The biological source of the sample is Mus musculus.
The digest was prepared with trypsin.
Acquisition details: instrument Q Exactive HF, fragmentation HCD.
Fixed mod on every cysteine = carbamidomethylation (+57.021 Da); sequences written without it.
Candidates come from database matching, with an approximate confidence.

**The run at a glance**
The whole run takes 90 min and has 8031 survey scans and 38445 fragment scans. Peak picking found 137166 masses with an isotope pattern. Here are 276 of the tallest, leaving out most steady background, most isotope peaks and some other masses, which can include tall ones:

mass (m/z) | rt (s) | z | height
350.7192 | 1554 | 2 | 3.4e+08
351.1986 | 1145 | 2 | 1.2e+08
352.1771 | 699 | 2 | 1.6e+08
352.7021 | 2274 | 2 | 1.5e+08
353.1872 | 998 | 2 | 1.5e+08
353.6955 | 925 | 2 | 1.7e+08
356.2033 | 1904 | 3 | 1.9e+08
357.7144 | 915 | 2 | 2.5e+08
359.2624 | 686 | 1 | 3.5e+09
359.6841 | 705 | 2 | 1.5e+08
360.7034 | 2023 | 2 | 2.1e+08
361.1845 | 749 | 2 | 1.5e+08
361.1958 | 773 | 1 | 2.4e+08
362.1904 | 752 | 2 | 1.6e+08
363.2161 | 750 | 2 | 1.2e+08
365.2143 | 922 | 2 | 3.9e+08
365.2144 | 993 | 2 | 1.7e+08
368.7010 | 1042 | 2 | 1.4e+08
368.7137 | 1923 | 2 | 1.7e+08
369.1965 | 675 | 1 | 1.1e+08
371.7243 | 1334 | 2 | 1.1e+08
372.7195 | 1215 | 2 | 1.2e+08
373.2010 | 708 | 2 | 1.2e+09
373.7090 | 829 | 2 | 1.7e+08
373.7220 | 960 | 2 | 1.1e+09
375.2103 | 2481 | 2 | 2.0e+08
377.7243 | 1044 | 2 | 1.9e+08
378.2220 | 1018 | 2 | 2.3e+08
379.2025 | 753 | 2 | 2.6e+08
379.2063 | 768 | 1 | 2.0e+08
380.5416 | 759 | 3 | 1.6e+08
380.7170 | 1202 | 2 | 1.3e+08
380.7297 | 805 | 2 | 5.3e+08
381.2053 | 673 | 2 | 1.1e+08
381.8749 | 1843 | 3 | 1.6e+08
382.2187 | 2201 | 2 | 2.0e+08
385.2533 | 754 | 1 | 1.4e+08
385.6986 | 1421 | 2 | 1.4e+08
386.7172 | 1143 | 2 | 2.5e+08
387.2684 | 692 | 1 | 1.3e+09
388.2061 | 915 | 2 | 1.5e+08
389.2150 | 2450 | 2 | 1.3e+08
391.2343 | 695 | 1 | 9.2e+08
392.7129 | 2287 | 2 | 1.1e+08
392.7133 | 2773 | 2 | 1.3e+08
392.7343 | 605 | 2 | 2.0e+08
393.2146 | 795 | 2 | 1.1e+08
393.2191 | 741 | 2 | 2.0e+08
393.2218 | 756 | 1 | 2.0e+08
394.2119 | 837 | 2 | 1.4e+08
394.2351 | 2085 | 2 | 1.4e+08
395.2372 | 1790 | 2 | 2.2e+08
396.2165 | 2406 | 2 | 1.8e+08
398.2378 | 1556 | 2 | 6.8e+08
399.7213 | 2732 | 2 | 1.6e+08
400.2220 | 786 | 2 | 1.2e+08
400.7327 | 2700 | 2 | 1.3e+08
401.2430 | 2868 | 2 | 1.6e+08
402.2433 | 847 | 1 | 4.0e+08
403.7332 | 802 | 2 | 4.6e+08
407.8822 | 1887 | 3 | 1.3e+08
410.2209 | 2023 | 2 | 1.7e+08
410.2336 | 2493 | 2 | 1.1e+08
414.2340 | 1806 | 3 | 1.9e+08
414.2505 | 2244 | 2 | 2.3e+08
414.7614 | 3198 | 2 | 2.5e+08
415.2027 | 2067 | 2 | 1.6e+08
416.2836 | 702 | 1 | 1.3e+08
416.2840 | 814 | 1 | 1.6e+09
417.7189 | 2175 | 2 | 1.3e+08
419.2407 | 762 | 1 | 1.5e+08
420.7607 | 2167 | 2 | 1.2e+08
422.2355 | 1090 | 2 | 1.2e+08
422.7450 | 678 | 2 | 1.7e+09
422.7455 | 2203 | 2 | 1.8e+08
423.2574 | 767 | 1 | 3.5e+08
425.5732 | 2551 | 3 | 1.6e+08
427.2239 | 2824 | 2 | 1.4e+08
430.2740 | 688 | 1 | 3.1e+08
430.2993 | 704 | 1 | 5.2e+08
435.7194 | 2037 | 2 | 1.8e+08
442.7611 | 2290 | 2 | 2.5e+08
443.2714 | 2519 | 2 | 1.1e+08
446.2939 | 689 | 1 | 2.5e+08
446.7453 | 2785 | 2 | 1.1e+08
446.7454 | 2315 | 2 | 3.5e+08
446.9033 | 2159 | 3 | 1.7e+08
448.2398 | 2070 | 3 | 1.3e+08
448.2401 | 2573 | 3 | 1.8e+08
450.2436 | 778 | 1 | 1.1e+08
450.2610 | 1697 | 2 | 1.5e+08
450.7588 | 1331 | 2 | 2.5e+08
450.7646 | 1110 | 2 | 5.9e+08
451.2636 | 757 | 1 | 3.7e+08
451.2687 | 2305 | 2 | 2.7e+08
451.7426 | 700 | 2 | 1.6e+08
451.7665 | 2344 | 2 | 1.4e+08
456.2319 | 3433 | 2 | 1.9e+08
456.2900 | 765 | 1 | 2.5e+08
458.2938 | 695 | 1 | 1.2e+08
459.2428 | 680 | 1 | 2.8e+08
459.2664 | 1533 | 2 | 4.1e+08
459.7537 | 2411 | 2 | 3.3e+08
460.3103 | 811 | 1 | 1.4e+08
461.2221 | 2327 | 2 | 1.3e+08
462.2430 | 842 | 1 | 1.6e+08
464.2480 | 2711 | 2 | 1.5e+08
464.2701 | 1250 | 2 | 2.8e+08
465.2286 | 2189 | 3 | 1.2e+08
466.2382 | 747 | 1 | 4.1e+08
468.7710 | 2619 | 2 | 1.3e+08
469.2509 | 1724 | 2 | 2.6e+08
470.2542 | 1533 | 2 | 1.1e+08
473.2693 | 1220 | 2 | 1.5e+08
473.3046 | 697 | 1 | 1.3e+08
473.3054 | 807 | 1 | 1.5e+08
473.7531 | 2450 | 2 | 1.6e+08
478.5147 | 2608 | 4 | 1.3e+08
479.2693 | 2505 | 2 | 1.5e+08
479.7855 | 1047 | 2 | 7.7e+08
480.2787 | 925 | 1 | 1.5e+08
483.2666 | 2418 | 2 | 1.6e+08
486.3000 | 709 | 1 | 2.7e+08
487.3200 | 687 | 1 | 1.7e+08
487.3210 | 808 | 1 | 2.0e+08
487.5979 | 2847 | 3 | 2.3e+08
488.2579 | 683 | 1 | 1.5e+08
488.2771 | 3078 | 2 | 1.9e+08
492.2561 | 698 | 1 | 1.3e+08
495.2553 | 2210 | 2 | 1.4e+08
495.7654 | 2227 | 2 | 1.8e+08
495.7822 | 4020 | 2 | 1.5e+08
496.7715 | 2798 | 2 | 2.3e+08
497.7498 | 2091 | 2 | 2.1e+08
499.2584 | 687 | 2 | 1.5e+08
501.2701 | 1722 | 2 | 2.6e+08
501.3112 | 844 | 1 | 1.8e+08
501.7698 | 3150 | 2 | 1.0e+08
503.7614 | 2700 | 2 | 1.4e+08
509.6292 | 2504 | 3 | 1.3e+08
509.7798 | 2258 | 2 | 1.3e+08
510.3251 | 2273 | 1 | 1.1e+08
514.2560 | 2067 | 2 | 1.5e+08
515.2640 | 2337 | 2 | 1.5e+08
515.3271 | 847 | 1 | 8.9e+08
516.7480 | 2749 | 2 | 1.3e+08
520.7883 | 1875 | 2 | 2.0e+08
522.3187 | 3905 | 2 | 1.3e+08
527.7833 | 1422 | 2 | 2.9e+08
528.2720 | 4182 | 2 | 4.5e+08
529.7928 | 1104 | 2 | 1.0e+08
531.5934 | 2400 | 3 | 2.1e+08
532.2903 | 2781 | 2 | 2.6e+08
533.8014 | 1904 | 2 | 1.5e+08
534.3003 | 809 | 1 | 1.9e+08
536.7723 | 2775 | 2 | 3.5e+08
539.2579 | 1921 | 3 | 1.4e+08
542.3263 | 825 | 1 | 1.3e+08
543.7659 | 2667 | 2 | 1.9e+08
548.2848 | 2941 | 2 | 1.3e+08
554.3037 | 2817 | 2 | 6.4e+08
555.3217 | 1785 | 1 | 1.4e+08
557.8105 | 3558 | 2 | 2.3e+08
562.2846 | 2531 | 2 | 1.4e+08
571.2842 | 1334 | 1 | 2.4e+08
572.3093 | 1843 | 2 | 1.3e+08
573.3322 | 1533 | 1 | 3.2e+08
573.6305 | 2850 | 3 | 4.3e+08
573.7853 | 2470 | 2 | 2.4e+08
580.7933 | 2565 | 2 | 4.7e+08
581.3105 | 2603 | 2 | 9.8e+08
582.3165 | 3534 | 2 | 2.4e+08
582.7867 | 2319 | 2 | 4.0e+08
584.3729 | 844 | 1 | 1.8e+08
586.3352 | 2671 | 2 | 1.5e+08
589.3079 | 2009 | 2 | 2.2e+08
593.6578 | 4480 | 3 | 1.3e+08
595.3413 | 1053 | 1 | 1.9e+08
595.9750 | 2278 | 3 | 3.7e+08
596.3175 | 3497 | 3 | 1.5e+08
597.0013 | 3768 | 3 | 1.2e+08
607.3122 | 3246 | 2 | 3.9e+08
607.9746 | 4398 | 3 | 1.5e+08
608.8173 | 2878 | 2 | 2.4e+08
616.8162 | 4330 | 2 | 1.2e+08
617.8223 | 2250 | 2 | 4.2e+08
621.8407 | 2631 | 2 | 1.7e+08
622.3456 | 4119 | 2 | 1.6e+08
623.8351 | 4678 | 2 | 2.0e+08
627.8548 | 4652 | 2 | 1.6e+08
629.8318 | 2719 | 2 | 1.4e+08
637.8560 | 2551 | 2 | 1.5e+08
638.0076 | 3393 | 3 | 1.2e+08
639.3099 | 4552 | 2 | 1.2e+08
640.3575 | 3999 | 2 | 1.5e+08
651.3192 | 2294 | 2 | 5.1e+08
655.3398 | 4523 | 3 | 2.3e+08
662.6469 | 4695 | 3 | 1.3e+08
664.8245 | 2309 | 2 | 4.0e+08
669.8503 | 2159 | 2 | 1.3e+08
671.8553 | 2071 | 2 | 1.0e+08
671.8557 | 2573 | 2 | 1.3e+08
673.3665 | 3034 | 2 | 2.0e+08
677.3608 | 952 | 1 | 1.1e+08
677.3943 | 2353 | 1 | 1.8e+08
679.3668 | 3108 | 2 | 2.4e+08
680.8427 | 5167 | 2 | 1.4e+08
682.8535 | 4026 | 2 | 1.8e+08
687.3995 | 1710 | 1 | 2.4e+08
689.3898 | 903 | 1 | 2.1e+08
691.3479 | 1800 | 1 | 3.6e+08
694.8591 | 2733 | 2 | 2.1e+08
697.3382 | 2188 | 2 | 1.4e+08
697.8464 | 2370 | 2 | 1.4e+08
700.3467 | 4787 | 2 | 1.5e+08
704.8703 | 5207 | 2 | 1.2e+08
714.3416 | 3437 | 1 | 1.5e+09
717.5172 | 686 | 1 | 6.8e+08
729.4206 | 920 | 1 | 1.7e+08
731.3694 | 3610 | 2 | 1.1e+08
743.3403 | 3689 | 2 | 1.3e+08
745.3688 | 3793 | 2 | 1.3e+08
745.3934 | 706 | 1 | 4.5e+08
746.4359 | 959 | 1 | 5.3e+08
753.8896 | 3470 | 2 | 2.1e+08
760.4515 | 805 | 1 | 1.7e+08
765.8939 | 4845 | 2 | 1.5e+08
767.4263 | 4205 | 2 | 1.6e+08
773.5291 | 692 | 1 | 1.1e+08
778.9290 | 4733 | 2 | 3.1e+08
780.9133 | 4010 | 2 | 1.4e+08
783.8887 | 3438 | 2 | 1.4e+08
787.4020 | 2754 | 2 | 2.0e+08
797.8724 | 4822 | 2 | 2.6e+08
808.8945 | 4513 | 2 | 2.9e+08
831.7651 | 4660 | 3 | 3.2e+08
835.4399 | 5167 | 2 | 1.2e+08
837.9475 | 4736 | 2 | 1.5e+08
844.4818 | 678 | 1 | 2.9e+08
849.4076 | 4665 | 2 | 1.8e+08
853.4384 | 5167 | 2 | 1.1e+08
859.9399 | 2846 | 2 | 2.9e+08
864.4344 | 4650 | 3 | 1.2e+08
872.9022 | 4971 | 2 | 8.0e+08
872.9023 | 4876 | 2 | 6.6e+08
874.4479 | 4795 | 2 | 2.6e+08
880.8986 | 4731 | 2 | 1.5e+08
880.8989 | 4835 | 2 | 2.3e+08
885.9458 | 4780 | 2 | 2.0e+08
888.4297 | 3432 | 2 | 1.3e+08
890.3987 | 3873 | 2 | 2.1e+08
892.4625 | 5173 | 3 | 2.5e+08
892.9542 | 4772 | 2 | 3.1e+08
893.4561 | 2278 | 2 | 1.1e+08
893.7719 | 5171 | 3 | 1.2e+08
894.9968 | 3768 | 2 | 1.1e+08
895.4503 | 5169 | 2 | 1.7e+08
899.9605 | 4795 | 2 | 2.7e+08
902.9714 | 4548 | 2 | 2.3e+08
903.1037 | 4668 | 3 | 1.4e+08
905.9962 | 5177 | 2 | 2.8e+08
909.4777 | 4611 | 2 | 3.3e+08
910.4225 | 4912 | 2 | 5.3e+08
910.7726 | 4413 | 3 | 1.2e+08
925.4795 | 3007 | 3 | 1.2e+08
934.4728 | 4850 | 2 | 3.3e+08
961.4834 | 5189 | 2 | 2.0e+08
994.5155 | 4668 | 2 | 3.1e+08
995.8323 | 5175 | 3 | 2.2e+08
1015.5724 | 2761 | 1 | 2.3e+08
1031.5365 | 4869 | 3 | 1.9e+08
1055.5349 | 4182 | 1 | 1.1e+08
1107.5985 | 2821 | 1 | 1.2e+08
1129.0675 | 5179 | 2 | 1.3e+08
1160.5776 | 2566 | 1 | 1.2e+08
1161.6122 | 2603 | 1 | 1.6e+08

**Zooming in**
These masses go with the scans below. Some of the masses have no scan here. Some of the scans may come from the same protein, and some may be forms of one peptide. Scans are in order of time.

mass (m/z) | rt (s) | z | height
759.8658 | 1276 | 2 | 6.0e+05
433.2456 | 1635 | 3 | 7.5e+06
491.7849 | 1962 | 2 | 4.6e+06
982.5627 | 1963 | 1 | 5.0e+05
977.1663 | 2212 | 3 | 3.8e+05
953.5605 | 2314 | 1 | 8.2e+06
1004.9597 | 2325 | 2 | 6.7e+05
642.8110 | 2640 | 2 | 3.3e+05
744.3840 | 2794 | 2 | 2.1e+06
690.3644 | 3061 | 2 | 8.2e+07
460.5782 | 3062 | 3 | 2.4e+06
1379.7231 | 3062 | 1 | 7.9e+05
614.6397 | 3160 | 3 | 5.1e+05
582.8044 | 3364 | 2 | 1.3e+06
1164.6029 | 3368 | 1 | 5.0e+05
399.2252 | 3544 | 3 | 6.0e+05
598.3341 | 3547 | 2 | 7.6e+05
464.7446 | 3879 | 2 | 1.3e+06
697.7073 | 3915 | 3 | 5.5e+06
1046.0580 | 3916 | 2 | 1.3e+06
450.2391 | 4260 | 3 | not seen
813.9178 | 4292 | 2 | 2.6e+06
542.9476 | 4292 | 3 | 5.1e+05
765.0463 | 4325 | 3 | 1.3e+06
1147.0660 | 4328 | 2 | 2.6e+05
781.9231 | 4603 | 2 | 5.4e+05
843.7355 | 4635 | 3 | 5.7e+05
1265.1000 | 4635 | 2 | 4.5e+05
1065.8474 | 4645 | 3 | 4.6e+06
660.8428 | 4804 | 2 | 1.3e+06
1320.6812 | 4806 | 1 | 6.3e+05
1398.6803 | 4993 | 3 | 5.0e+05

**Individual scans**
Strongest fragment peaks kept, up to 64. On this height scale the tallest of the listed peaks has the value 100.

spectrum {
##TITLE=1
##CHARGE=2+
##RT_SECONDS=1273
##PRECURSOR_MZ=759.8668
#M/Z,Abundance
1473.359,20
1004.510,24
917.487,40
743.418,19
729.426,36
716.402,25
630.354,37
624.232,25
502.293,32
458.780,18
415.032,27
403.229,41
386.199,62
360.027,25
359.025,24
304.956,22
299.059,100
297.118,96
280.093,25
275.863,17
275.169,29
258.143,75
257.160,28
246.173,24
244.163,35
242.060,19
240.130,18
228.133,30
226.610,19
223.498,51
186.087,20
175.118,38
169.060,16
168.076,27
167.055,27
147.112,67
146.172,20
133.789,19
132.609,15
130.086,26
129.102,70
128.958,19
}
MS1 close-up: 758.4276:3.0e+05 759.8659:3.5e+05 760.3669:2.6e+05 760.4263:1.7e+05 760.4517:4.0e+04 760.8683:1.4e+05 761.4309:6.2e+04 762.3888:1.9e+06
Peptide call: QGQSNSGMVQVQQK (0.99)
Source protein: Bromodomain PHD finger transcription factor (Bptf, A2A654)
Fragment matches: 129.10 = y(1)-H2O, 130.09 = y(1)-NH3, 147.11 = y(1), 168.08 = b(2)-H2O, 169.06 = b(2)-NH3, 186.09 = b(2), 228.13 = internal VQ, 257.16 = y(2)-H2O, 258.14 = y(2)-NH3, 275.17 = y(2), 297.12 = b(3)-NH3, 386.20 = y(3)-NH3, 403.23 = y(3), 502.29 = y(4), 630.35 = y(5), 729.43 = y(6), 917.49 = y(8), 1004.51 = y(9)

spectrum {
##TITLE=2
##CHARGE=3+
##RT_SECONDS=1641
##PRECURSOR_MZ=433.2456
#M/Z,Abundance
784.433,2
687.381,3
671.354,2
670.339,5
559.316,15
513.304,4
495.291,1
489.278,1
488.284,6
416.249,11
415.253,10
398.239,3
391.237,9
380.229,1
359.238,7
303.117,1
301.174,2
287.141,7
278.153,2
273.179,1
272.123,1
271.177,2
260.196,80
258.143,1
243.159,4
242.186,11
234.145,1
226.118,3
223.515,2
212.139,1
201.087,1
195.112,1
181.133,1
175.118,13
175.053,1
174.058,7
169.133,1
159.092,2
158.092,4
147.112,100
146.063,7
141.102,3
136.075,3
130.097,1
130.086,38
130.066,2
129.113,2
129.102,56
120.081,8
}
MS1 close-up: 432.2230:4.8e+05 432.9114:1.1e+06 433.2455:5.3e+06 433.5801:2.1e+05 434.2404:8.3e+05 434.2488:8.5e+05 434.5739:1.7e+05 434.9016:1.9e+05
Peptide call: not identified

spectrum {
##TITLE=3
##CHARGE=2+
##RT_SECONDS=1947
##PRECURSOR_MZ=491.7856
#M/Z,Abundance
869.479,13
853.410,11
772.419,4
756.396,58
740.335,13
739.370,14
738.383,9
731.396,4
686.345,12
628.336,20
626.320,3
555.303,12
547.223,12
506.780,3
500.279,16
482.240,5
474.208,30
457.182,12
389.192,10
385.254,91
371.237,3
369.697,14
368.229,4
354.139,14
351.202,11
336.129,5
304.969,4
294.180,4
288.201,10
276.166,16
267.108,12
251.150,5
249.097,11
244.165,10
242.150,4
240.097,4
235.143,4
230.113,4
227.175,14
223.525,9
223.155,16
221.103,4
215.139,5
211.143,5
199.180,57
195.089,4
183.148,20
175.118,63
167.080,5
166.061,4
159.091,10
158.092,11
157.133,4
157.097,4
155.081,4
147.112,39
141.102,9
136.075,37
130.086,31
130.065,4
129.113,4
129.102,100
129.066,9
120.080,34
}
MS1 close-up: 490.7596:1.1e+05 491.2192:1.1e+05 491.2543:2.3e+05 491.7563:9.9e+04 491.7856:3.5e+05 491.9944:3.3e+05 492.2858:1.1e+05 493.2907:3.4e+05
Peptide call: IIQQDPLR (0.99)
Source protein: Long-chain fatty acid transport protein 4 (Slc27a4, Q91VE0)
Fragment matches: 129.11 = immonium R, 158.09 = y(1)-NH3, 175.12 = y(1), 199.18 = a(2), 227.18 = b(2), 288.20 = y(2), 368.23 = y(3)-NH3, 369.70 = y(6)-H2O++, 385.25 = y(3), 500.28 = y(4), 628.34 = y(5), 738.38 = y(6)-H2O, 739.37 = y(6)-NH3, 756.40 = y(6), 869.48 = y(7)

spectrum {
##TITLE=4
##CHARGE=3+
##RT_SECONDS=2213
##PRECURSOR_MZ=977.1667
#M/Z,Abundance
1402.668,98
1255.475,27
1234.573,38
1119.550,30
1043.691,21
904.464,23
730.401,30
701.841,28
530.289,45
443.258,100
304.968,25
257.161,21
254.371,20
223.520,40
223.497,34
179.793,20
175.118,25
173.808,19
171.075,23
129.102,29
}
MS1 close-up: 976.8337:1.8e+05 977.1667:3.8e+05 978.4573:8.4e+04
Peptide call: LEQQKPAVIAASTTSPAN(deam)NTSSTVSPAQK via the M+2 peak (0.85); LEQQKPAVIAASTTSPANN(deam)TSSTVSPAQK via the M+2 peak (0.05)
Source protein: Bromodomain PHD finger transcription factor (Bptf, A2A654)
Fragment matches (first sequence): 129.10 = y(1)-H2O, 257.16 = y(2)-H2O, 443.26 = y(4), 530.29 = y(5), 701.84 = y(14)++, 730.40 = y(7), 904.46 = y(9), 1119.55 = y(11), 1234.57 = y(12), 1402.67 = y(14)

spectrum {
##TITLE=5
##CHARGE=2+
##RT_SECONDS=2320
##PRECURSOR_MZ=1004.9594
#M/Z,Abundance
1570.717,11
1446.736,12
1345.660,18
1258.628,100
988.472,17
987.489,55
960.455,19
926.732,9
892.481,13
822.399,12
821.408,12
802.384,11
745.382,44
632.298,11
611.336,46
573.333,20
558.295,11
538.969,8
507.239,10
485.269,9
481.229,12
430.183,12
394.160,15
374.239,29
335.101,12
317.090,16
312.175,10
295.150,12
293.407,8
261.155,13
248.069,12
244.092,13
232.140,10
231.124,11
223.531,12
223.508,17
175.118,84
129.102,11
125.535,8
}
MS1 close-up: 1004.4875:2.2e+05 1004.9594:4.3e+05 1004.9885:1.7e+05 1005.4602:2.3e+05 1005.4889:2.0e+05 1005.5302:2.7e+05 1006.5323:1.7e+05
Peptide call: SCSIDTSPGTSSLASPASQR (0.90)
Source protein: LIM domain kinase 1 (Limk1, P53668)
Fragment matches: 175.12 = y(1), 248.07 = b(2), 317.09 = b(3)-H2O, 335.10 = b(3), 430.18 = b(4)-H2O, 558.30 = y(5), 1258.63 = y(13), 1345.66 = y(14), 1446.74 = y(15)

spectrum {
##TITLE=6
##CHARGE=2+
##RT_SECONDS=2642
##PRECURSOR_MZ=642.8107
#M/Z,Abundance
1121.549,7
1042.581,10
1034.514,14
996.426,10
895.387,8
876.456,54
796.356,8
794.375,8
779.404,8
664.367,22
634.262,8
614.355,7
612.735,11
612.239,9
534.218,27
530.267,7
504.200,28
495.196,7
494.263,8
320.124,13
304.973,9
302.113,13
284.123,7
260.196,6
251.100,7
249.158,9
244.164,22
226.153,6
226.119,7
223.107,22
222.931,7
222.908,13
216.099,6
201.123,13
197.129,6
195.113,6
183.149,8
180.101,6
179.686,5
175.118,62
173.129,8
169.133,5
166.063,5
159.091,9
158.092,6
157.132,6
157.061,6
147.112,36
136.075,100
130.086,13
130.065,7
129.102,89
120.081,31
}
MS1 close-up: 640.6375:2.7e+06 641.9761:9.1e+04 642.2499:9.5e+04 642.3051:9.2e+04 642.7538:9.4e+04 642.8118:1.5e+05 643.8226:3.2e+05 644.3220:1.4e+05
Peptide call: YSSAPN(deam)AVAFTR (0.99)
Source protein: Ras-specific guanine nucleotide-releasing factor RalGPS2 (Ralgps2, Q9ERD6)
Fragment matches: 120.08 = immonium F, 136.08 = immonium Y, 158.09 = y(1)-NH3, 175.12 = y(1), 223.11 = a(2), 251.10 = b(2), 284.12 = internal APN(deam), 320.12 = b(3)-H2O, 494.26 = y(4), 664.37 = y(6), 779.40 = y(7), 876.46 = y(8), 1034.51 = y(10), 1121.55 = y(11)

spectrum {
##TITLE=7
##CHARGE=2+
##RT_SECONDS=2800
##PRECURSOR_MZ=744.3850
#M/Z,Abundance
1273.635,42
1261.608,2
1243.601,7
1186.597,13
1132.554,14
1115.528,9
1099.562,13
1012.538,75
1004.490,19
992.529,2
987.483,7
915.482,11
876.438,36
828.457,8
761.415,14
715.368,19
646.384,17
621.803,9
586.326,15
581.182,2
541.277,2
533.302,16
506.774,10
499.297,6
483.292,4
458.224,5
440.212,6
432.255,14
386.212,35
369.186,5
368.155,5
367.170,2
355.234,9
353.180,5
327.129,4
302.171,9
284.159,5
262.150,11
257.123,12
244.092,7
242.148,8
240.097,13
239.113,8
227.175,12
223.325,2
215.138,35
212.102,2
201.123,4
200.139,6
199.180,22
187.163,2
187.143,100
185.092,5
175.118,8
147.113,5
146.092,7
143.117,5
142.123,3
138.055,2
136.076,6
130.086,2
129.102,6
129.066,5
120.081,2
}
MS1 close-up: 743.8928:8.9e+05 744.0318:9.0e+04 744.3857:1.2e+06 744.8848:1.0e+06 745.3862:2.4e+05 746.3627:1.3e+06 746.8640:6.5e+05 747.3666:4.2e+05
Peptide call: TISSSPSIESLPGGR (0.99)
Source protein: TBC1 domain family member 5 (Tbc1d5, Q80XQ2)
Fragment matches: 175.12 = y(1), 185.09 = internal SP, 187.14 = a(2), 201.12 = internal IS, 212.10 = internal PGG, 215.14 = b(2), 284.16 = b(3)-H2O, 302.17 = b(3), 369.19 = y(4)-NH3, 386.21 = y(4), 458.22 = b(5)-H2O, 499.30 = y(5), 506.77 = y(10)++, 541.28 = y(11)-H2O++, 586.33 = y(6), 715.37 = y(7), 828.46 = y(8), 915.48 = y(9), 1012.54 = y(10), 1099.56 = y(11), 1186.60 = y(12), 1273.64 = y(13)

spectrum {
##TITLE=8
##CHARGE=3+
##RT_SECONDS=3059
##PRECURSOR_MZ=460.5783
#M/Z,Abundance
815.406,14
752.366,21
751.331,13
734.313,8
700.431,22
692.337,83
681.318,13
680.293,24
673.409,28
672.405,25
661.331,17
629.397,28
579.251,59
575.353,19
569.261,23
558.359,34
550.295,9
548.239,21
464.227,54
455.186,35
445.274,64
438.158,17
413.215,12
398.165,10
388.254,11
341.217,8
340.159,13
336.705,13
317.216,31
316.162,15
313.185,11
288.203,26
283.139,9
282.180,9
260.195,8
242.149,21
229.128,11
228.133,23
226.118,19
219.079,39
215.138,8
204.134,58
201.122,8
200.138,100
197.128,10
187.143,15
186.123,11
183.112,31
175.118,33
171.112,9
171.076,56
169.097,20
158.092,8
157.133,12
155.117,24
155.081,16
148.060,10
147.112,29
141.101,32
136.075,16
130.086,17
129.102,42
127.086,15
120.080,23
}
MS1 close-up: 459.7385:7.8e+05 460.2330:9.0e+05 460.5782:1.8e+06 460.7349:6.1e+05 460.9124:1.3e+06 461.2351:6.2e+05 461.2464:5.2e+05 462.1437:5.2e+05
Peptide call: GPGQDPQAALGALGK (0.99)
Source protein: Valine--tRNA ligase (Vars1, Q9Z1Q9)
Fragment matches: 127.09 = a(2), 129.10 = y(1)-H2O, 130.09 = y(1)-NH3, 147.11 = y(1), 155.08 = b(2), 186.12 = y(2)-H2O, 204.13 = y(2), 242.15 = internal ALG, 283.14 = internal PGQ, 313.19 = internal AALG, 317.22 = y(3), 340.16 = b(4), 388.25 = y(4), 398.17 = internal PGQD, 438.16 = b(5)-NH3, 445.27 = y(5), 455.19 = b(5), 558.36 = y(6), 629.40 = y(7), 680.29 = b(7), 700.43 = y(8), 734.31 = b(8)-NH3, 751.33 = b(8)

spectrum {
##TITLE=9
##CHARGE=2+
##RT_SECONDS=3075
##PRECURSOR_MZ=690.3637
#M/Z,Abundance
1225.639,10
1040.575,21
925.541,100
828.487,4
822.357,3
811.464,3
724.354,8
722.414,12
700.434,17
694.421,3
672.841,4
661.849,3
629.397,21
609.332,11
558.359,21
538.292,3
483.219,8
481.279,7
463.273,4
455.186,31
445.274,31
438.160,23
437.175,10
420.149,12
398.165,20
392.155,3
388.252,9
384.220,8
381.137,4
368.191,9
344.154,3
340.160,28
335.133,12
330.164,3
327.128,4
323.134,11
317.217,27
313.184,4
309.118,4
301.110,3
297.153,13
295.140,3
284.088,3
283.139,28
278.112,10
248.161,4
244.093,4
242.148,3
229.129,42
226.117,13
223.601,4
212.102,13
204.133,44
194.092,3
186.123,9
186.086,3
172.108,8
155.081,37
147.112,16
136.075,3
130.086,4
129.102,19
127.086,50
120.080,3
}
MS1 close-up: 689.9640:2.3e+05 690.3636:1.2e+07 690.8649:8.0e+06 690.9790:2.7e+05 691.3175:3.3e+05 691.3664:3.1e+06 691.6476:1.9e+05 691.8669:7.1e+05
Same neutral mass as scan 8, in a different charge state and at about the same time. Shared peaks include that scan's y(1), y(2), y(3), y(4), y(5), y(6), y(7) and y(8).
Peptide call: GPGQDPQAALGALGK (0.99)
Source protein: Valine--tRNA ligase (Vars1, Q9Z1Q9)
Fragment matches: 127.09 = a(2), 129.10 = y(1)-H2O, 130.09 = y(1)-NH3, 147.11 = y(1), 155.08 = b(2), 186.09 = internal GQ, 186.12 = y(2)-H2O, 194.09 = b(3)-H2O, 204.13 = y(2), 212.10 = b(3), 226.12 = internal PQ, 242.15 = internal ALG, 244.09 = internal QD, 283.14 = internal PGQ, 297.15 = internal PQA, 301.11 = internal GQD, 313.18 = internal AALG, 317.22 = y(3), 323.13 = b(4)-NH3, 340.16 = b(4), 368.19 = internal PQAA, 384.22 = internal QAAL, 388.25 = y(4), 398.17 = internal PGQD, 437.18 = b(5)-H2O, 438.16 = b(5)-NH3, 445.27 = y(5), 455.19 = b(5), 463.27 = y(10)++, 538.29 = internal PQAALG, 558.36 = y(6), 629.40 = y(7), 661.85 = y(14)++, 700.43 = y(8), 811.46 = y(9)-NH3, 828.49 = y(9), 925.54 = y(10), 1040.58 = y(11), 1225.64 = y(13)

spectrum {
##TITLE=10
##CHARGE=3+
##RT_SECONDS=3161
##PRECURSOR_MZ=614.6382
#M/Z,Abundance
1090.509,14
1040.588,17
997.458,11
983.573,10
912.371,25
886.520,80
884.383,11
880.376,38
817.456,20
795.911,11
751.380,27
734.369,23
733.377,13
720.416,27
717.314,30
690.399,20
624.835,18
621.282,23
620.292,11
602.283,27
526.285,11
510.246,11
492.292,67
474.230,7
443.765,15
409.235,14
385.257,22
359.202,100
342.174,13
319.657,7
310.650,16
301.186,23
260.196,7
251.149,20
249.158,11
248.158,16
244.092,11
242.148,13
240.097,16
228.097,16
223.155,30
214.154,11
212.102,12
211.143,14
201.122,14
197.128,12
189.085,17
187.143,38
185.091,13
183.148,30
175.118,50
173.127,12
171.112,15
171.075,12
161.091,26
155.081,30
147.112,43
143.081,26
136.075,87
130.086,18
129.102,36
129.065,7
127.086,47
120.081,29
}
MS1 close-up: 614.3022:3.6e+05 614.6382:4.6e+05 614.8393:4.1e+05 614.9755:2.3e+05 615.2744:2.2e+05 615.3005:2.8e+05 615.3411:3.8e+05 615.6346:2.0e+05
Peptide call: none found

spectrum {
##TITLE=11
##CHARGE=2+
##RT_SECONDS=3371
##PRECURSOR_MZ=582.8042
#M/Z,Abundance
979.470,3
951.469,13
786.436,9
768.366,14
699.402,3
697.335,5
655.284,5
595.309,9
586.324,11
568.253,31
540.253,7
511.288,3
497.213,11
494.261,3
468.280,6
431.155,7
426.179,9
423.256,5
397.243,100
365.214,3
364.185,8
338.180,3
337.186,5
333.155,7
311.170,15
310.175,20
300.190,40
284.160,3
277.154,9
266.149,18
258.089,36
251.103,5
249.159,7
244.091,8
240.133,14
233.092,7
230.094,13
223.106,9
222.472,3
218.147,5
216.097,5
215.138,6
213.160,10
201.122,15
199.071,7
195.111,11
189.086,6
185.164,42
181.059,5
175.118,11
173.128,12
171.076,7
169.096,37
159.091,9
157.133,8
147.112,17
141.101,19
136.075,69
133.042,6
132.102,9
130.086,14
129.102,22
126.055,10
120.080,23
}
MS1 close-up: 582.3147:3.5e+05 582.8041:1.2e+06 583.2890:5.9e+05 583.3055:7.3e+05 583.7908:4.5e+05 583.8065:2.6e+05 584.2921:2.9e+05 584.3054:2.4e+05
Peptide call: LSPCPAAAPPAL (0.90)
Source protein: Transducin beta-like protein 3 (Tbl3, Q8C4J7)
Fragment matches: 132.10 = y(1), 133.04 = immonium C(cam), 173.13 = a(2), 201.12 = b(2), 240.13 = internal PAA, 266.15 = internal APP, 300.19 = y(3), 311.17 = internal PAAA, 337.19 = internal AAPP, 397.24 = y(4), 426.18 = internal PCPA, 468.28 = y(5), 497.21 = internal PCPAA, 568.25 = internal PCPAAA, 697.34 = b(7), 768.37 = b(8)

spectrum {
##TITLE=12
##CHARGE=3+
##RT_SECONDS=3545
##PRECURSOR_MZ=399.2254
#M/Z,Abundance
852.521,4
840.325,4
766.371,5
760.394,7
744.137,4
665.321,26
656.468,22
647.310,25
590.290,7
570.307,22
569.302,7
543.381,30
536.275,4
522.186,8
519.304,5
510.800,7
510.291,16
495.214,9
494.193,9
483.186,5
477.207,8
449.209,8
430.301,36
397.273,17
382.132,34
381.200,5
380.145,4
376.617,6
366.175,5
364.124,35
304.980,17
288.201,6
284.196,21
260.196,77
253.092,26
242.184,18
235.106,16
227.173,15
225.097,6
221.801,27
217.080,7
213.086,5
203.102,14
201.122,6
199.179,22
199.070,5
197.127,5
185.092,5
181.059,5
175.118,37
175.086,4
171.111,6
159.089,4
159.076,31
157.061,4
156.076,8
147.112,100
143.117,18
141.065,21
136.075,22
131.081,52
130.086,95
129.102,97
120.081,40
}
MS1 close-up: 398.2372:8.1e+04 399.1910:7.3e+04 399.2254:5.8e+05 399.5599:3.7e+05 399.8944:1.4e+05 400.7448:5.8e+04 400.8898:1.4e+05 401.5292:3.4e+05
Peptide call: GTEDHLLGILK (0.99)
Source protein: PWWP domain-containing DNA repair factor 3B (Pwwp3b, Q4VA55)
Fragment matches: 129.10 = y(1)-H2O, 130.09 = y(1)-NH3, 131.08 = a(2), 141.07 = b(2)-H2O, 143.12 = internal LG-CO, 147.11 = y(1), 159.08 = b(2), 171.11 = internal LG, 199.18 = internal LL-CO, 225.10 = internal DH-CO, 227.17 = internal LL, 242.18 = y(2)-H2O, 253.09 = internal DH, 260.20 = y(2), 284.20 = internal LLG, 364.12 = internal EDH-H2O, 366.18 = internal DHL, 382.13 = internal EDH, 430.30 = y(4), 510.29 = y(9)-H2O++, 519.30 = y(9)++, 543.38 = y(5), 656.47 = y(6), 766.37 = b(7)

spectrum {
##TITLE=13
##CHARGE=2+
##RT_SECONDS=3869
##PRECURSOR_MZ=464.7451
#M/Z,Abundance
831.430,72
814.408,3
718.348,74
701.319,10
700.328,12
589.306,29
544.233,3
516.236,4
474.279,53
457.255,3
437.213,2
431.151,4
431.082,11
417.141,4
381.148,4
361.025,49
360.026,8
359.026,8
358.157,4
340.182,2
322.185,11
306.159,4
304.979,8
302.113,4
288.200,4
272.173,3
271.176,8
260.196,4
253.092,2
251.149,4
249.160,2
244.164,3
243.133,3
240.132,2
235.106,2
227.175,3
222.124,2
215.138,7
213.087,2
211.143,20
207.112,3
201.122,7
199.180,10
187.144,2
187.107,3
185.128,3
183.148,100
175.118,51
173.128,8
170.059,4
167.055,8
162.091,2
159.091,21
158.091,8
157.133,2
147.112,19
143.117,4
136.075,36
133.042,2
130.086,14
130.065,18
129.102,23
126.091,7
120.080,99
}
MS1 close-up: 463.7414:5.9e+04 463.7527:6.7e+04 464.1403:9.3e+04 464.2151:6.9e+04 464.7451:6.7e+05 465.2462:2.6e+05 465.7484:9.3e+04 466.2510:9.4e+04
Peptide call: PLEDWLR (0.99)
Source protein: Valine--tRNA ligase (Vars1, Q9Z1Q9)
Fragment matches: 158.09 = y(1)-NH3, 159.09 = immonium W, 175.12 = y(1), 183.15 = a(2), 211.14 = b(2), 215.14 = internal LE-CO, 243.13 = internal LE, 271.18 = y(2)-NH3, 288.20 = y(2), 302.11 = internal DW, 340.18 = b(3), 358.16 = internal LED, 431.15 = internal EDW, 457.26 = y(3)-NH3, 474.28 = y(3), 544.23 = internal LEDW, 589.31 = y(4), 700.33 = y(5)-H2O, 701.32 = y(5)-NH3, 718.35 = y(5), 814.41 = y(6)-NH3, 831.43 = y(6)

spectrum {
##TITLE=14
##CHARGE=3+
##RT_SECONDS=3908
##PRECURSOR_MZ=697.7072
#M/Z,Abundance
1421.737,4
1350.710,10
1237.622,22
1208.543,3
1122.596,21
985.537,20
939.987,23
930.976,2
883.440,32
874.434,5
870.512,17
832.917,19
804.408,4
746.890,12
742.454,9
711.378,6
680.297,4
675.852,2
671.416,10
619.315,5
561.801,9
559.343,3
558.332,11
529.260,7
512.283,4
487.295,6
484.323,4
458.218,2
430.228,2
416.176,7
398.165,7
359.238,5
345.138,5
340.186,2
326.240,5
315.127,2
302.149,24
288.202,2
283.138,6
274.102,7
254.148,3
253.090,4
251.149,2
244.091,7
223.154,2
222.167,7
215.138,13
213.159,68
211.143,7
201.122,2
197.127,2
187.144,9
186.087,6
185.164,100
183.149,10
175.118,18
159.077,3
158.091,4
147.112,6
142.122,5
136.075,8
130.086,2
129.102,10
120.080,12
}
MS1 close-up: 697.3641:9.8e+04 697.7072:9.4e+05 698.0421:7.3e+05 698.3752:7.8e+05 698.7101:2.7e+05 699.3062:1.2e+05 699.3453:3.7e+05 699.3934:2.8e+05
Peptide call: IVITGDAALDHDQALAQAIR (0.99)
Source protein: Band 4.1-like protein 2 (Epb41l2, O70318)
Fragment matches: 158.09 = y(1)-NH3, 159.08 = internal TG, 175.12 = y(1), 185.16 = a(2), 187.14 = internal IT-CO, 197.13 = internal IT-H2O, 213.16 = b(2), 215.14 = internal IT, 244.09 = internal DQ, 253.09 = internal DH, 274.10 = internal TGD, 288.20 = y(2), 315.13 = internal DQA, 326.24 = b(3), 345.14 = internal TGDA, 359.24 = y(3), 487.30 = y(4), 558.33 = y(5), 561.80 = y(10)++, 619.32 = y(11)++, 671.42 = y(6), 675.85 = y(12)++, 711.38 = y(13)++, 742.45 = y(7), 746.89 = y(14)++, 804.41 = y(15)++, 832.92 = y(16)++, 870.51 = y(8), 874.43 = y(17)-H2O++, 883.44 = y(17)++, 930.98 = y(18)-H2O++, 939.99 = y(18)++, 985.54 = y(9), 1122.60 = y(10), 1237.62 = y(11), 1350.71 = y(12), 1421.74 = y(13)

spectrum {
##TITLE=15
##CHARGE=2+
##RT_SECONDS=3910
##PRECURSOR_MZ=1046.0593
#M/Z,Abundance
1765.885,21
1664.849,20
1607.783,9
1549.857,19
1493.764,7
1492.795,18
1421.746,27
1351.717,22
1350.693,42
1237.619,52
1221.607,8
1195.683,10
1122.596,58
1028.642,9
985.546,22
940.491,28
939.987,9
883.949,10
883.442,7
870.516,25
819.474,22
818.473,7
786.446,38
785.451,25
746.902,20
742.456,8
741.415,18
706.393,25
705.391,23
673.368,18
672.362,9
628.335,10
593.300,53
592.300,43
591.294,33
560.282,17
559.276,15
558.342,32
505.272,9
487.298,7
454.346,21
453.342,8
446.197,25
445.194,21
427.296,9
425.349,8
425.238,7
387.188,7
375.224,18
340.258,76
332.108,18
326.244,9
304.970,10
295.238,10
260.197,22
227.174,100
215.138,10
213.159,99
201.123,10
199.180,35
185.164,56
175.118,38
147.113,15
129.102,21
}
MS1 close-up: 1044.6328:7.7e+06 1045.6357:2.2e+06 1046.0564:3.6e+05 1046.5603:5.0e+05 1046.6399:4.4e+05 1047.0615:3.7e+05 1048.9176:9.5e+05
Same neutral mass as scan 14, in a different charge state and at about the same time. Shared peaks include scan 14's y(9), y(10), y(11), y(12), y(13), y(14)++, y(17)++ and y(18)++.
Peptide call: IVITGDAALDHDQALAQAIR (0.99)
Source protein: Band 4.1-like protein 2 (Epb41l2, O70318)
Fragment matches: 175.12 = y(1), 185.16 = a(2), 213.16 = b(2), 215.14 = internal IT, 326.24 = b(3), 387.19 = internal ITGD, 427.30 = b(4), 487.30 = y(4), 558.34 = y(5), 741.42 = b(8), 742.46 = y(7), 746.90 = y(14)++, 870.52 = y(8), 883.44 = y(17)++, 883.95 = y(17)++ isotope, 939.99 = y(18)++, 985.55 = y(9), 1122.60 = y(10), 1221.61 = b(12), 1237.62 = y(11), 1350.69 = y(12), 1421.75 = y(13), 1492.80 = y(14), 1607.78 = y(15), 1664.85 = y(16), 1765.89 = y(17)

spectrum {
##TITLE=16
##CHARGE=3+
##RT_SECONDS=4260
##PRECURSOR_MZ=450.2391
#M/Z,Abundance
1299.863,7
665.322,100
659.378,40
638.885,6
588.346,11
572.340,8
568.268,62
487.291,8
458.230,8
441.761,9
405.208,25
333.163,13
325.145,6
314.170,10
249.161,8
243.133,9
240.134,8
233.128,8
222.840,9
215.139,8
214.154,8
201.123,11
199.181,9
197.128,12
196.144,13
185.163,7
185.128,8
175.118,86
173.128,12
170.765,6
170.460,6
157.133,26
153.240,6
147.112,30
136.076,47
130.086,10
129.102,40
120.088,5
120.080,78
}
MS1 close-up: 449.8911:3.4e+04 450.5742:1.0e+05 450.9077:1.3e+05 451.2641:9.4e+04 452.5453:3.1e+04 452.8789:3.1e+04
Peptide call: GSLEALLPYTER (0.90)
Source protein: Transducin beta-like protein 3 (Tbl3, Q8C4J7)
Fragment matches: 136.08 = immonium Y, 157.13 = internal AL-CO, 173.13 = internal SL-CO, 175.12 = y(1), 185.13 = internal AL, 201.12 = internal SL, 215.14 = internal LE-CO, 240.13 = b(3)-H2O, 243.13 = internal LE, 314.17 = internal LEA, 333.16 = y(5)++, 405.21 = y(3), 458.23 = b(5), 487.29 = internal LLPY, 568.27 = y(4), 665.32 = y(5)

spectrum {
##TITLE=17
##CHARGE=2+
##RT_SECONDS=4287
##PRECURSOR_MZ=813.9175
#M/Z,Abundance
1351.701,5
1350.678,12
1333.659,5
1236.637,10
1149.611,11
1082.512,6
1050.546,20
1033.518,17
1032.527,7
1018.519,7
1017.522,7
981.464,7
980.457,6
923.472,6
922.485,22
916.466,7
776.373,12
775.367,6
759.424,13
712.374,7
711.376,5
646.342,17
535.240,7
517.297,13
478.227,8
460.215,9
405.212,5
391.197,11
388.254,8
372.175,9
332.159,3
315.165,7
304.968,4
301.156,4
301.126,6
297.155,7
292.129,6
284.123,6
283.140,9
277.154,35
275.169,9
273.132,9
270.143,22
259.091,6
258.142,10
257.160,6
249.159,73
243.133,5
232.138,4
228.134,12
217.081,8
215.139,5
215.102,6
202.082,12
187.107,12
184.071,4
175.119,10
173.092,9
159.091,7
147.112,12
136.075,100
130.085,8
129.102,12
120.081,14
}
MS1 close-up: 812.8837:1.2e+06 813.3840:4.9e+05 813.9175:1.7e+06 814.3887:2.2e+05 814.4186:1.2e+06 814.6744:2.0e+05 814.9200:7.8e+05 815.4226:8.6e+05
Peptide call: YLNSVQYIEELQK (0.99)
Source protein: Ras-specific guanine nucleotide-releasing factor RalGPS2 (Ralgps2, Q9ERD6)
Fragment matches: 129.10 = y(1)-H2O, 130.09 = y(1)-NH3, 136.08 = immonium Y, 147.11 = y(1), 184.07 = internal NS-H2O, 187.11 = internal SV, 202.08 = internal NS, 215.14 = internal IE-CO, 228.13 = internal LN, 243.13 = internal IE, 249.16 = a(2), 257.16 = y(2)-H2O, 258.14 = y(2)-NH3, 259.09 = internal EE, 275.17 = y(2), 277.15 = b(2), 292.13 = internal QY, 297.16 = internal LNS-H2O, 315.17 = internal LNS, 372.18 = internal IEE, 388.25 = y(3), 391.20 = b(3), 405.21 = internal QYI, 460.22 = b(4)-H2O, 478.23 = b(4), 517.30 = y(4), 535.24 = internal YIEE, 646.34 = y(5), 759.42 = y(6), 922.49 = y(7), 1032.53 = y(8)-H2O, 1033.52 = y(8)-NH3, 1050.55 = y(8), 1149.61 = y(9), 1236.64 = y(10), 1333.66 = y(11)-NH3, 1350.68 = y(11)

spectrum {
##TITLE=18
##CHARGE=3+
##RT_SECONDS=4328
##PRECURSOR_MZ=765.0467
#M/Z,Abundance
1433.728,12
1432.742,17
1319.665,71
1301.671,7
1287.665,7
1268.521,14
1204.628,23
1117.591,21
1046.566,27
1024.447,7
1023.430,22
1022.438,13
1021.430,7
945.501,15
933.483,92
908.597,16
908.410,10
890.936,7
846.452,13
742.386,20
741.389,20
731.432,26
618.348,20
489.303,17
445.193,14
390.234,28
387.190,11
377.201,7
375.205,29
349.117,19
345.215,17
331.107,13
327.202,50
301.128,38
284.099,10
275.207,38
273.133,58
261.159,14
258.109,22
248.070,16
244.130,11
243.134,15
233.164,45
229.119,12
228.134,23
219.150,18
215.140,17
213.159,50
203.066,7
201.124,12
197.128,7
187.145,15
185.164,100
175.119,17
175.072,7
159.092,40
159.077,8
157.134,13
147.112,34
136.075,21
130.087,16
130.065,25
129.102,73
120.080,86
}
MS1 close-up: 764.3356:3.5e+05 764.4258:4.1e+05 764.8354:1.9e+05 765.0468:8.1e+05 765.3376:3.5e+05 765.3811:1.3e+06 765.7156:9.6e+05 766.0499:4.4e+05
Peptide call: LVNWSCTLN(deam)SAISDIEVDKK (0.99)
Source protein: Valine--tRNA ligase (Vars1, Q9Z1Q9)
Fragment matches: 129.10 = y(1)-H2O, 130.09 = y(1)-NH3, 147.11 = y(1), 159.08 = internal SA, 159.09 = immonium W, 175.07 = internal N(deam)S-CO, 185.16 = a(2), 187.15 = internal TL-CO, 197.13 = internal TL-H2O, 201.12 = internal IS, 203.07 = internal N(deam)S, 213.16 = b(2), 215.14 = internal TL, 229.12 = internal LN(deam), 243.13 = internal IE, 244.13 = internal DK, 248.07 = internal SC, 273.13 = internal NW-CO, 275.21 = y(2), 301.13 = internal NW, 327.20 = b(3), 331.11 = internal SCT-H2O, 349.12 = internal SCT, 390.23 = y(3), 445.19 = internal SDIE, 489.30 = y(4), 618.35 = y(5), 731.43 = y(6), 846.45 = y(7), 890.94 = y(16)++, 933.48 = y(8), 1046.57 = y(9), 1117.59 = y(10), 1204.63 = y(11), 1301.67 = y(12)-H2O, 1319.67 = y(12), 1432.74 = y(13)

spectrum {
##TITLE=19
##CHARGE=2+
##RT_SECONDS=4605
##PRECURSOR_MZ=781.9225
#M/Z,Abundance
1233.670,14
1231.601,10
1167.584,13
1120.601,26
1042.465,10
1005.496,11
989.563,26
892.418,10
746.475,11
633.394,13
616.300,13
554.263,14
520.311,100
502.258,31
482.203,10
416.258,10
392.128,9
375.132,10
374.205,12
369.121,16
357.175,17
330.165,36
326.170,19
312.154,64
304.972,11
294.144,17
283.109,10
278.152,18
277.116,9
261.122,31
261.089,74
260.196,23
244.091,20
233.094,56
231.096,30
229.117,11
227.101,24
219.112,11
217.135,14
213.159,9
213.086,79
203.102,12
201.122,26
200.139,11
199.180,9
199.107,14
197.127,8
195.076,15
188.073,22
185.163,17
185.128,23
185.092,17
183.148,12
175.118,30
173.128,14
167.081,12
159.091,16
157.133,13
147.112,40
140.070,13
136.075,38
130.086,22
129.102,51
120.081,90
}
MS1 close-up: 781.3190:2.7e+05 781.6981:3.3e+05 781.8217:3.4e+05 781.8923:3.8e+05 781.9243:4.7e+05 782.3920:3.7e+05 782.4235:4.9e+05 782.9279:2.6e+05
Peptide call: ETVIMN(deam)QILPYIK (0.95)
Source protein: Serine/threonine-protein phosphatase 2A 65 kDa regulatory subunit A beta isoform (Ppp2r1b, Q7TNP2)
Fragment matches: 129.10 = y(1)-H2O, 130.09 = y(1)-NH3, 136.08 = immonium Y, 147.11 = y(1), 203.10 = a(2), 213.09 = b(2)-H2O, 231.10 = b(2), 260.20 = y(2), 312.15 = b(3)-H2O, 330.17 = b(3), 357.18 = internal N(deam)QI, 374.21 = internal LPY, 375.13 = internal MN(deam)Q, 520.31 = y(4), 633.39 = y(5), 746.48 = y(6), 989.56 = y(8), 1120.60 = y(9)

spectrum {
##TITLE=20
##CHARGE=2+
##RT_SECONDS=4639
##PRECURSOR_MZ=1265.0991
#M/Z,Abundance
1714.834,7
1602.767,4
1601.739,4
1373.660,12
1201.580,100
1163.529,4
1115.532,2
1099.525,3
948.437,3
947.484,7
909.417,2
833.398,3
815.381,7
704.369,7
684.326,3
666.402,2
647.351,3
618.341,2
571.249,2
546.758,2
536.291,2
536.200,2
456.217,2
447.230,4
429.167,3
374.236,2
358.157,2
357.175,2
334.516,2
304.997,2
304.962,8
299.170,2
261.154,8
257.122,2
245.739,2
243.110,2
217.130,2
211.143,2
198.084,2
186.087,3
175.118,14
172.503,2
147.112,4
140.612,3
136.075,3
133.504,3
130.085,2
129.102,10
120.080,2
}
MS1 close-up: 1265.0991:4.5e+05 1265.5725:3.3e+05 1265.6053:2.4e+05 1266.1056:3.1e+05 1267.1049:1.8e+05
Peptide call: AAGQQDLMINNPLSQDEGSLWNK (0.99)
Source protein: TBC1 domain family member 5 (Tbc1d5, Q80XQ2)
Fragment matches: 129.10 = y(1)-H2O, 130.09 = y(1)-NH3, 147.11 = y(1), 257.12 = internal AGQ, 261.15 = y(2), 357.18 = internal QDL, 429.17 = internal GQQD, 447.23 = y(3), 456.22 = b(5), 571.25 = b(6), 647.35 = y(5), 684.33 = b(7), 704.37 = y(6), 833.40 = y(7), 948.44 = y(8), 1163.53 = y(10), 1373.66 = y(12), 1601.74 = y(14), 1714.83 = y(15)

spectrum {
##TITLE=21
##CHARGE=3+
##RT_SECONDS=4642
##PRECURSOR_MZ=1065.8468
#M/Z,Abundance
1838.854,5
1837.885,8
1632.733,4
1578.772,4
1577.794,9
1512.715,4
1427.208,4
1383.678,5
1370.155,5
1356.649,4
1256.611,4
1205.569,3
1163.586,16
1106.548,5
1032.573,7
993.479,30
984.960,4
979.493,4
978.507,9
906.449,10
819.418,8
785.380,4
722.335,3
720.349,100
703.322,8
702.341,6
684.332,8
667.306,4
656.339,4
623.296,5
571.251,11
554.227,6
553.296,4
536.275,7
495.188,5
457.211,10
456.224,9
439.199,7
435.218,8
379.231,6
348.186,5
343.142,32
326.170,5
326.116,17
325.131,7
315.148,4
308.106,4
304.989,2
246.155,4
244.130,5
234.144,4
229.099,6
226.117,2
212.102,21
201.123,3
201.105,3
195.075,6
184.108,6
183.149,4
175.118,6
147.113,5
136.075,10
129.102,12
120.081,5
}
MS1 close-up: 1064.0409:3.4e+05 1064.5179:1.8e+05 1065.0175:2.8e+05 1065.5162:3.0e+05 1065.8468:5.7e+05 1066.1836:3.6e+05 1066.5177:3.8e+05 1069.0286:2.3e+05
Peptide call: NPMLDLTSLEDKPLDEGYGISSVPSTSNSK via the M+1 peak (0.90)
Fragment matches: 129.10 = y(1)-H2O, 136.08 = immonium Y, 147.11 = y(1), 184.11 = a(2), 195.08 = b(2)-NH3, 201.11 = internal PM-CO, 201.12 = internal SL, 212.10 = b(2), 229.10 = internal PM, 234.14 = y(2), 244.13 = internal DK, 315.15 = a(3), 325.13 = b(3)-H2O, 326.12 = b(3)-NH3, 326.17 = internal PLD, 343.14 = b(3), 348.19 = y(3), 435.22 = y(4), 439.20 = b(4)-NH3, 456.22 = b(4), 457.21 = internal PMLD, 554.23 = b(5)-NH3, 571.25 = b(5), 623.30 = y(6), 656.34 = a(6), 667.31 = b(6)-NH3, 684.33 = b(6), 702.34 = y(7)-H2O, 703.32 = y(7)-NH3, 720.35 = y(7), 785.38 = b(7), 819.42 = y(8), 906.45 = y(9), 993.48 = y(10), 1163.59 = y(12), 1205.57 = y(23)++, 1370.16 = y(26)++, 1383.68 = y(14), 1512.72 = y(15), 1837.89 = y(18)

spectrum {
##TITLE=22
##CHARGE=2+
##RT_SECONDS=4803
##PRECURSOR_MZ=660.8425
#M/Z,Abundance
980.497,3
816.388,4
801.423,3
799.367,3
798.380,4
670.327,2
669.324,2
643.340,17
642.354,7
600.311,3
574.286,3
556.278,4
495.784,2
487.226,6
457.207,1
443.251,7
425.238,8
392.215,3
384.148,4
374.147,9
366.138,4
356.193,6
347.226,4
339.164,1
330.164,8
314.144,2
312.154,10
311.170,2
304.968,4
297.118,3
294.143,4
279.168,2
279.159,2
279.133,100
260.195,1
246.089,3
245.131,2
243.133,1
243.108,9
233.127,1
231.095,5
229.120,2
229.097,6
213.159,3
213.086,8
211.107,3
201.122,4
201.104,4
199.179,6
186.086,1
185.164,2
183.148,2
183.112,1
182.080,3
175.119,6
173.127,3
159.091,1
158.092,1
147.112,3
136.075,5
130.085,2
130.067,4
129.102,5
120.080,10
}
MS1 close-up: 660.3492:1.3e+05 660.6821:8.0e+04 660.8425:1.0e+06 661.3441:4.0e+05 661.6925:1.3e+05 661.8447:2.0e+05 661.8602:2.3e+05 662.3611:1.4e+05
Peptide call: ETVIMNQILPY (0.99)
Source protein: Serine/threonine-protein phosphatase 2A 65 kDa regulatory subunit A beta isoform (Ppp2r1b, Q7TNP2)
Fragment matches: 136.08 = immonium Y, 173.13 = internal TV-CO, 182.08 = y(1), 183.11 = internal TV-H2O, 185.16 = internal VI-CO, 201.12 = internal TV, 213.09 = b(2)-H2O, 213.16 = internal VI, 231.10 = b(2), 243.11 = internal NQ, 245.13 = internal IM, 246.09 = internal MN, 279.13 = y(2), 312.15 = b(3)-H2O, 330.16 = b(3), 356.19 = internal NQI, 374.15 = internal MNQ, 392.22 = y(3), 425.24 = b(4)-H2O, 443.25 = b(4), 556.28 = b(5)-H2O, 574.29 = b(5), 798.38 = b(7)-H2O, 799.37 = b(7)-NH3, 816.39 = b(7)

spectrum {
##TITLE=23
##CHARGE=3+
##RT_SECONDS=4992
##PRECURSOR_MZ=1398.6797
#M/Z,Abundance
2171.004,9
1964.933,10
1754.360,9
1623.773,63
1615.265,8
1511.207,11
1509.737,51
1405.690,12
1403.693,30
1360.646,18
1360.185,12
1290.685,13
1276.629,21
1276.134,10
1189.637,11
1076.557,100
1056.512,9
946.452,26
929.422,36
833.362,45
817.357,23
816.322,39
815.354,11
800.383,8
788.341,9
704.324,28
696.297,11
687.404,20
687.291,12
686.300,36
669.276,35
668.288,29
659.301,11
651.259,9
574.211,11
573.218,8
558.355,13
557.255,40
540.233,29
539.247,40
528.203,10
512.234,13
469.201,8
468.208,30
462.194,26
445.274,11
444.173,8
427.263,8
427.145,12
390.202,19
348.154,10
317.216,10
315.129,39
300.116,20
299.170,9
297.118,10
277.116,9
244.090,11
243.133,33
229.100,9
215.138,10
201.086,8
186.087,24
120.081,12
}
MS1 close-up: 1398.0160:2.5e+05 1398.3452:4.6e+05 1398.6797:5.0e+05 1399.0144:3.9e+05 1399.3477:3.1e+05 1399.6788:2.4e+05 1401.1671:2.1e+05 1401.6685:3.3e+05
Peptide call: ELENAEFIPMPDSPAPLSAAFSQSEKDTLPYEELQGLK via the M+2 peak (0.90)
Source protein: Serine/threonine-protein kinase Nek9 (Nek9, Q8K1R7)
Fragment matches: 120.08 = immonium F, 186.09 = internal NA, 201.09 = internal AE, 215.14 = a(2), 229.10 = internal PM, 243.13 = b(2), 244.09 = internal EN, 277.12 = internal EF, 297.12 = internal ENA-H2O, 299.17 = internal LQG, 300.12 = internal PDS, 315.13 = internal ENA, 317.22 = y(3), 348.15 = internal AEF, 390.20 = internal EFI, 427.26 = y(4)-H2O, 444.17 = internal ENAE, 445.27 = y(4), 462.19 = internal NAEF, 468.21 = b(4)-H2O, 539.25 = b(5)-H2O, 540.23 = b(5)-NH3, 557.26 = b(5), 558.36 = y(5), 668.29 = b(6)-H2O, 669.28 = b(6)-NH3, 686.30 = b(6), 687.40 = y(6), 815.35 = b(7)-H2O, 816.32 = b(7)-NH3, 833.36 = b(7), 929.42 = b(8)-NH3, 946.45 = b(8), 1056.51 = y(18)++, 1076.56 = y(9), 1189.64 = y(10), 1276.13 = y(23)++, 1276.63 = y(23)++ isotope, 1290.69 = y(11), 1360.19 = y(25)++, 1403.69 = y(26)++, 1405.69 = y(12), 1509.74 = y(28)++, 1615.27 = y(30)-NH3++, 1623.77 = y(30)++

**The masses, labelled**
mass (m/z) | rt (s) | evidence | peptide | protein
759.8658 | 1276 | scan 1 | QGQSNSGMVQVQQK | Bptf
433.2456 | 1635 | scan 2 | not assigned | -
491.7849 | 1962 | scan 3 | IIQQDPLR | Slc27a4
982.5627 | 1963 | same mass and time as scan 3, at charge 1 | IIQQDPLR | Slc27a4
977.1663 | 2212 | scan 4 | LEQQKPAVIAASTTSPAN(deam)NTSSTVSPAQK via the M+2 peak | Bptf
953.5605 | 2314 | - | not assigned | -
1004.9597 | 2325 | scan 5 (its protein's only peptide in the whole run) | SCSIDTSPGTSSLASPASQR | Limk1 (rests on one peptide)
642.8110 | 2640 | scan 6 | YSSAPN(deam)AVAFTR | Ralgps2
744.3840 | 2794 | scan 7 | TISSSPSIESLPGGR | Tbc1d5
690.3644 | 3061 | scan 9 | GPGQDPQAALGALGK | Vars1
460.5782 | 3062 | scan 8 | GPGQDPQAALGALGK | Vars1
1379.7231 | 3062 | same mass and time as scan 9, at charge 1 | GPGQDPQAALGALGK | Vars1
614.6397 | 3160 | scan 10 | not assigned | -
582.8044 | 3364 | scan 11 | LSPCPAAAPPAL | Tbl3
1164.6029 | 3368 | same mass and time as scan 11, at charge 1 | LSPCPAAAPPAL | Tbl3
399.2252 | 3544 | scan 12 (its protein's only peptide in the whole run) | GTEDHLLGILK | Pwwp3b (rests on one peptide)
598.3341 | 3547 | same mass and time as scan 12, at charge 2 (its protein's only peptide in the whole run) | GTEDHLLGILK | Pwwp3b (rests on one peptide)
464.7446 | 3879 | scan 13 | PLEDWLR | Vars1
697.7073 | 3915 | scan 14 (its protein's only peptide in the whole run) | IVITGDAALDHDQALAQAIR | Epb41l2 (rests on one peptide)
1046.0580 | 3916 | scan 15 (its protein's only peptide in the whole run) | IVITGDAALDHDQALAQAIR | Epb41l2 (rests on one peptide)
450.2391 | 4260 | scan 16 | GSLEALLPYTER | Tbl3
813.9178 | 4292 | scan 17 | YLNSVQYIEELQK | Ralgps2
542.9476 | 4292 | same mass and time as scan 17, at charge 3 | YLNSVQYIEELQK | Ralgps2
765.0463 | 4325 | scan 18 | LVNWSCTLN(deam)SAISDIEVDKK | Vars1
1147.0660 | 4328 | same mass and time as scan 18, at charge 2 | LVNWSCTLN(deam)SAISDIEVDKK | Vars1
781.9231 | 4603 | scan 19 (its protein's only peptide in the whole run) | ETVIMN(deam)QILPYIK | Ppp2r1b (rests on one peptide)
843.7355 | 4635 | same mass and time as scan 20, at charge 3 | AAGQQDLMINNPLSQDEGSLWNK | Tbc1d5
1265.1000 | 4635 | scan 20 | AAGQQDLMINNPLSQDEGSLWNK | Tbc1d5
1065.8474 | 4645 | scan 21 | NPMLDLTSLEDKPLDEGYGISSVPSTSNSK via the M+1 peak | -
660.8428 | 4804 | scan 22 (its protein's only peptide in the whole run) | ETVIMNQILPY | Ppp2r1b (rests on one peptide)
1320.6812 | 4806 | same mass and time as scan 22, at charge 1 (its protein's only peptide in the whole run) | ETVIMNQILPY | Ppp2r1b (rests on one peptide)
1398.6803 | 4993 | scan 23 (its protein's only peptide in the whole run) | ELENAEFIPMPDSPAPLSAAFSQSEKDTLPYEELQGLK via the M+2 peak | Nek9 (rests on one peptide)

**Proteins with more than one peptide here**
- Scans 1 and 4: 2 peptides of Bromodomain PHD finger transcription factor (Bptf, A2A654). These scans cover residues 2047-2075 and 2121-2134 of its 3036 residues.
- Scans 6 and 17: 2 peptides of Ras-specific guanine nucleotide-releasing factor RalGPS2 (Ralgps2, Q9ERD6). These scans cover residues 84-95 and 259-271 of its 590 residues.
- Scans 7 and 20: 2 peptides of TBC1 domain family member 5 (Tbc1d5, Q80XQ2). These scans cover residues 130-152 and 559-573 of its 815 residues.
- Scans 8, 9, 13 and 18: 3 peptides of Valine--tRNA ligase (Vars1, Q9Z1Q9). These scans cover residues 123-137, 141-147 and 473-492 of its 1263 residues.
- Scans 11 and 16: 2 peptides of Transducin beta-like protein 3 (Tbl3, Q8C4J7). These scans cover residues 755-766 and 790-801 of its 801 residues.
- Scans 19 and 22: 2 peptides of Serine/threonine-protein phosphatase 2A 65 kDa regulatory subunit A beta isoform (Ppp2r1b, Q7TNP2). These scans cover residues 331-343 of its 601 residues.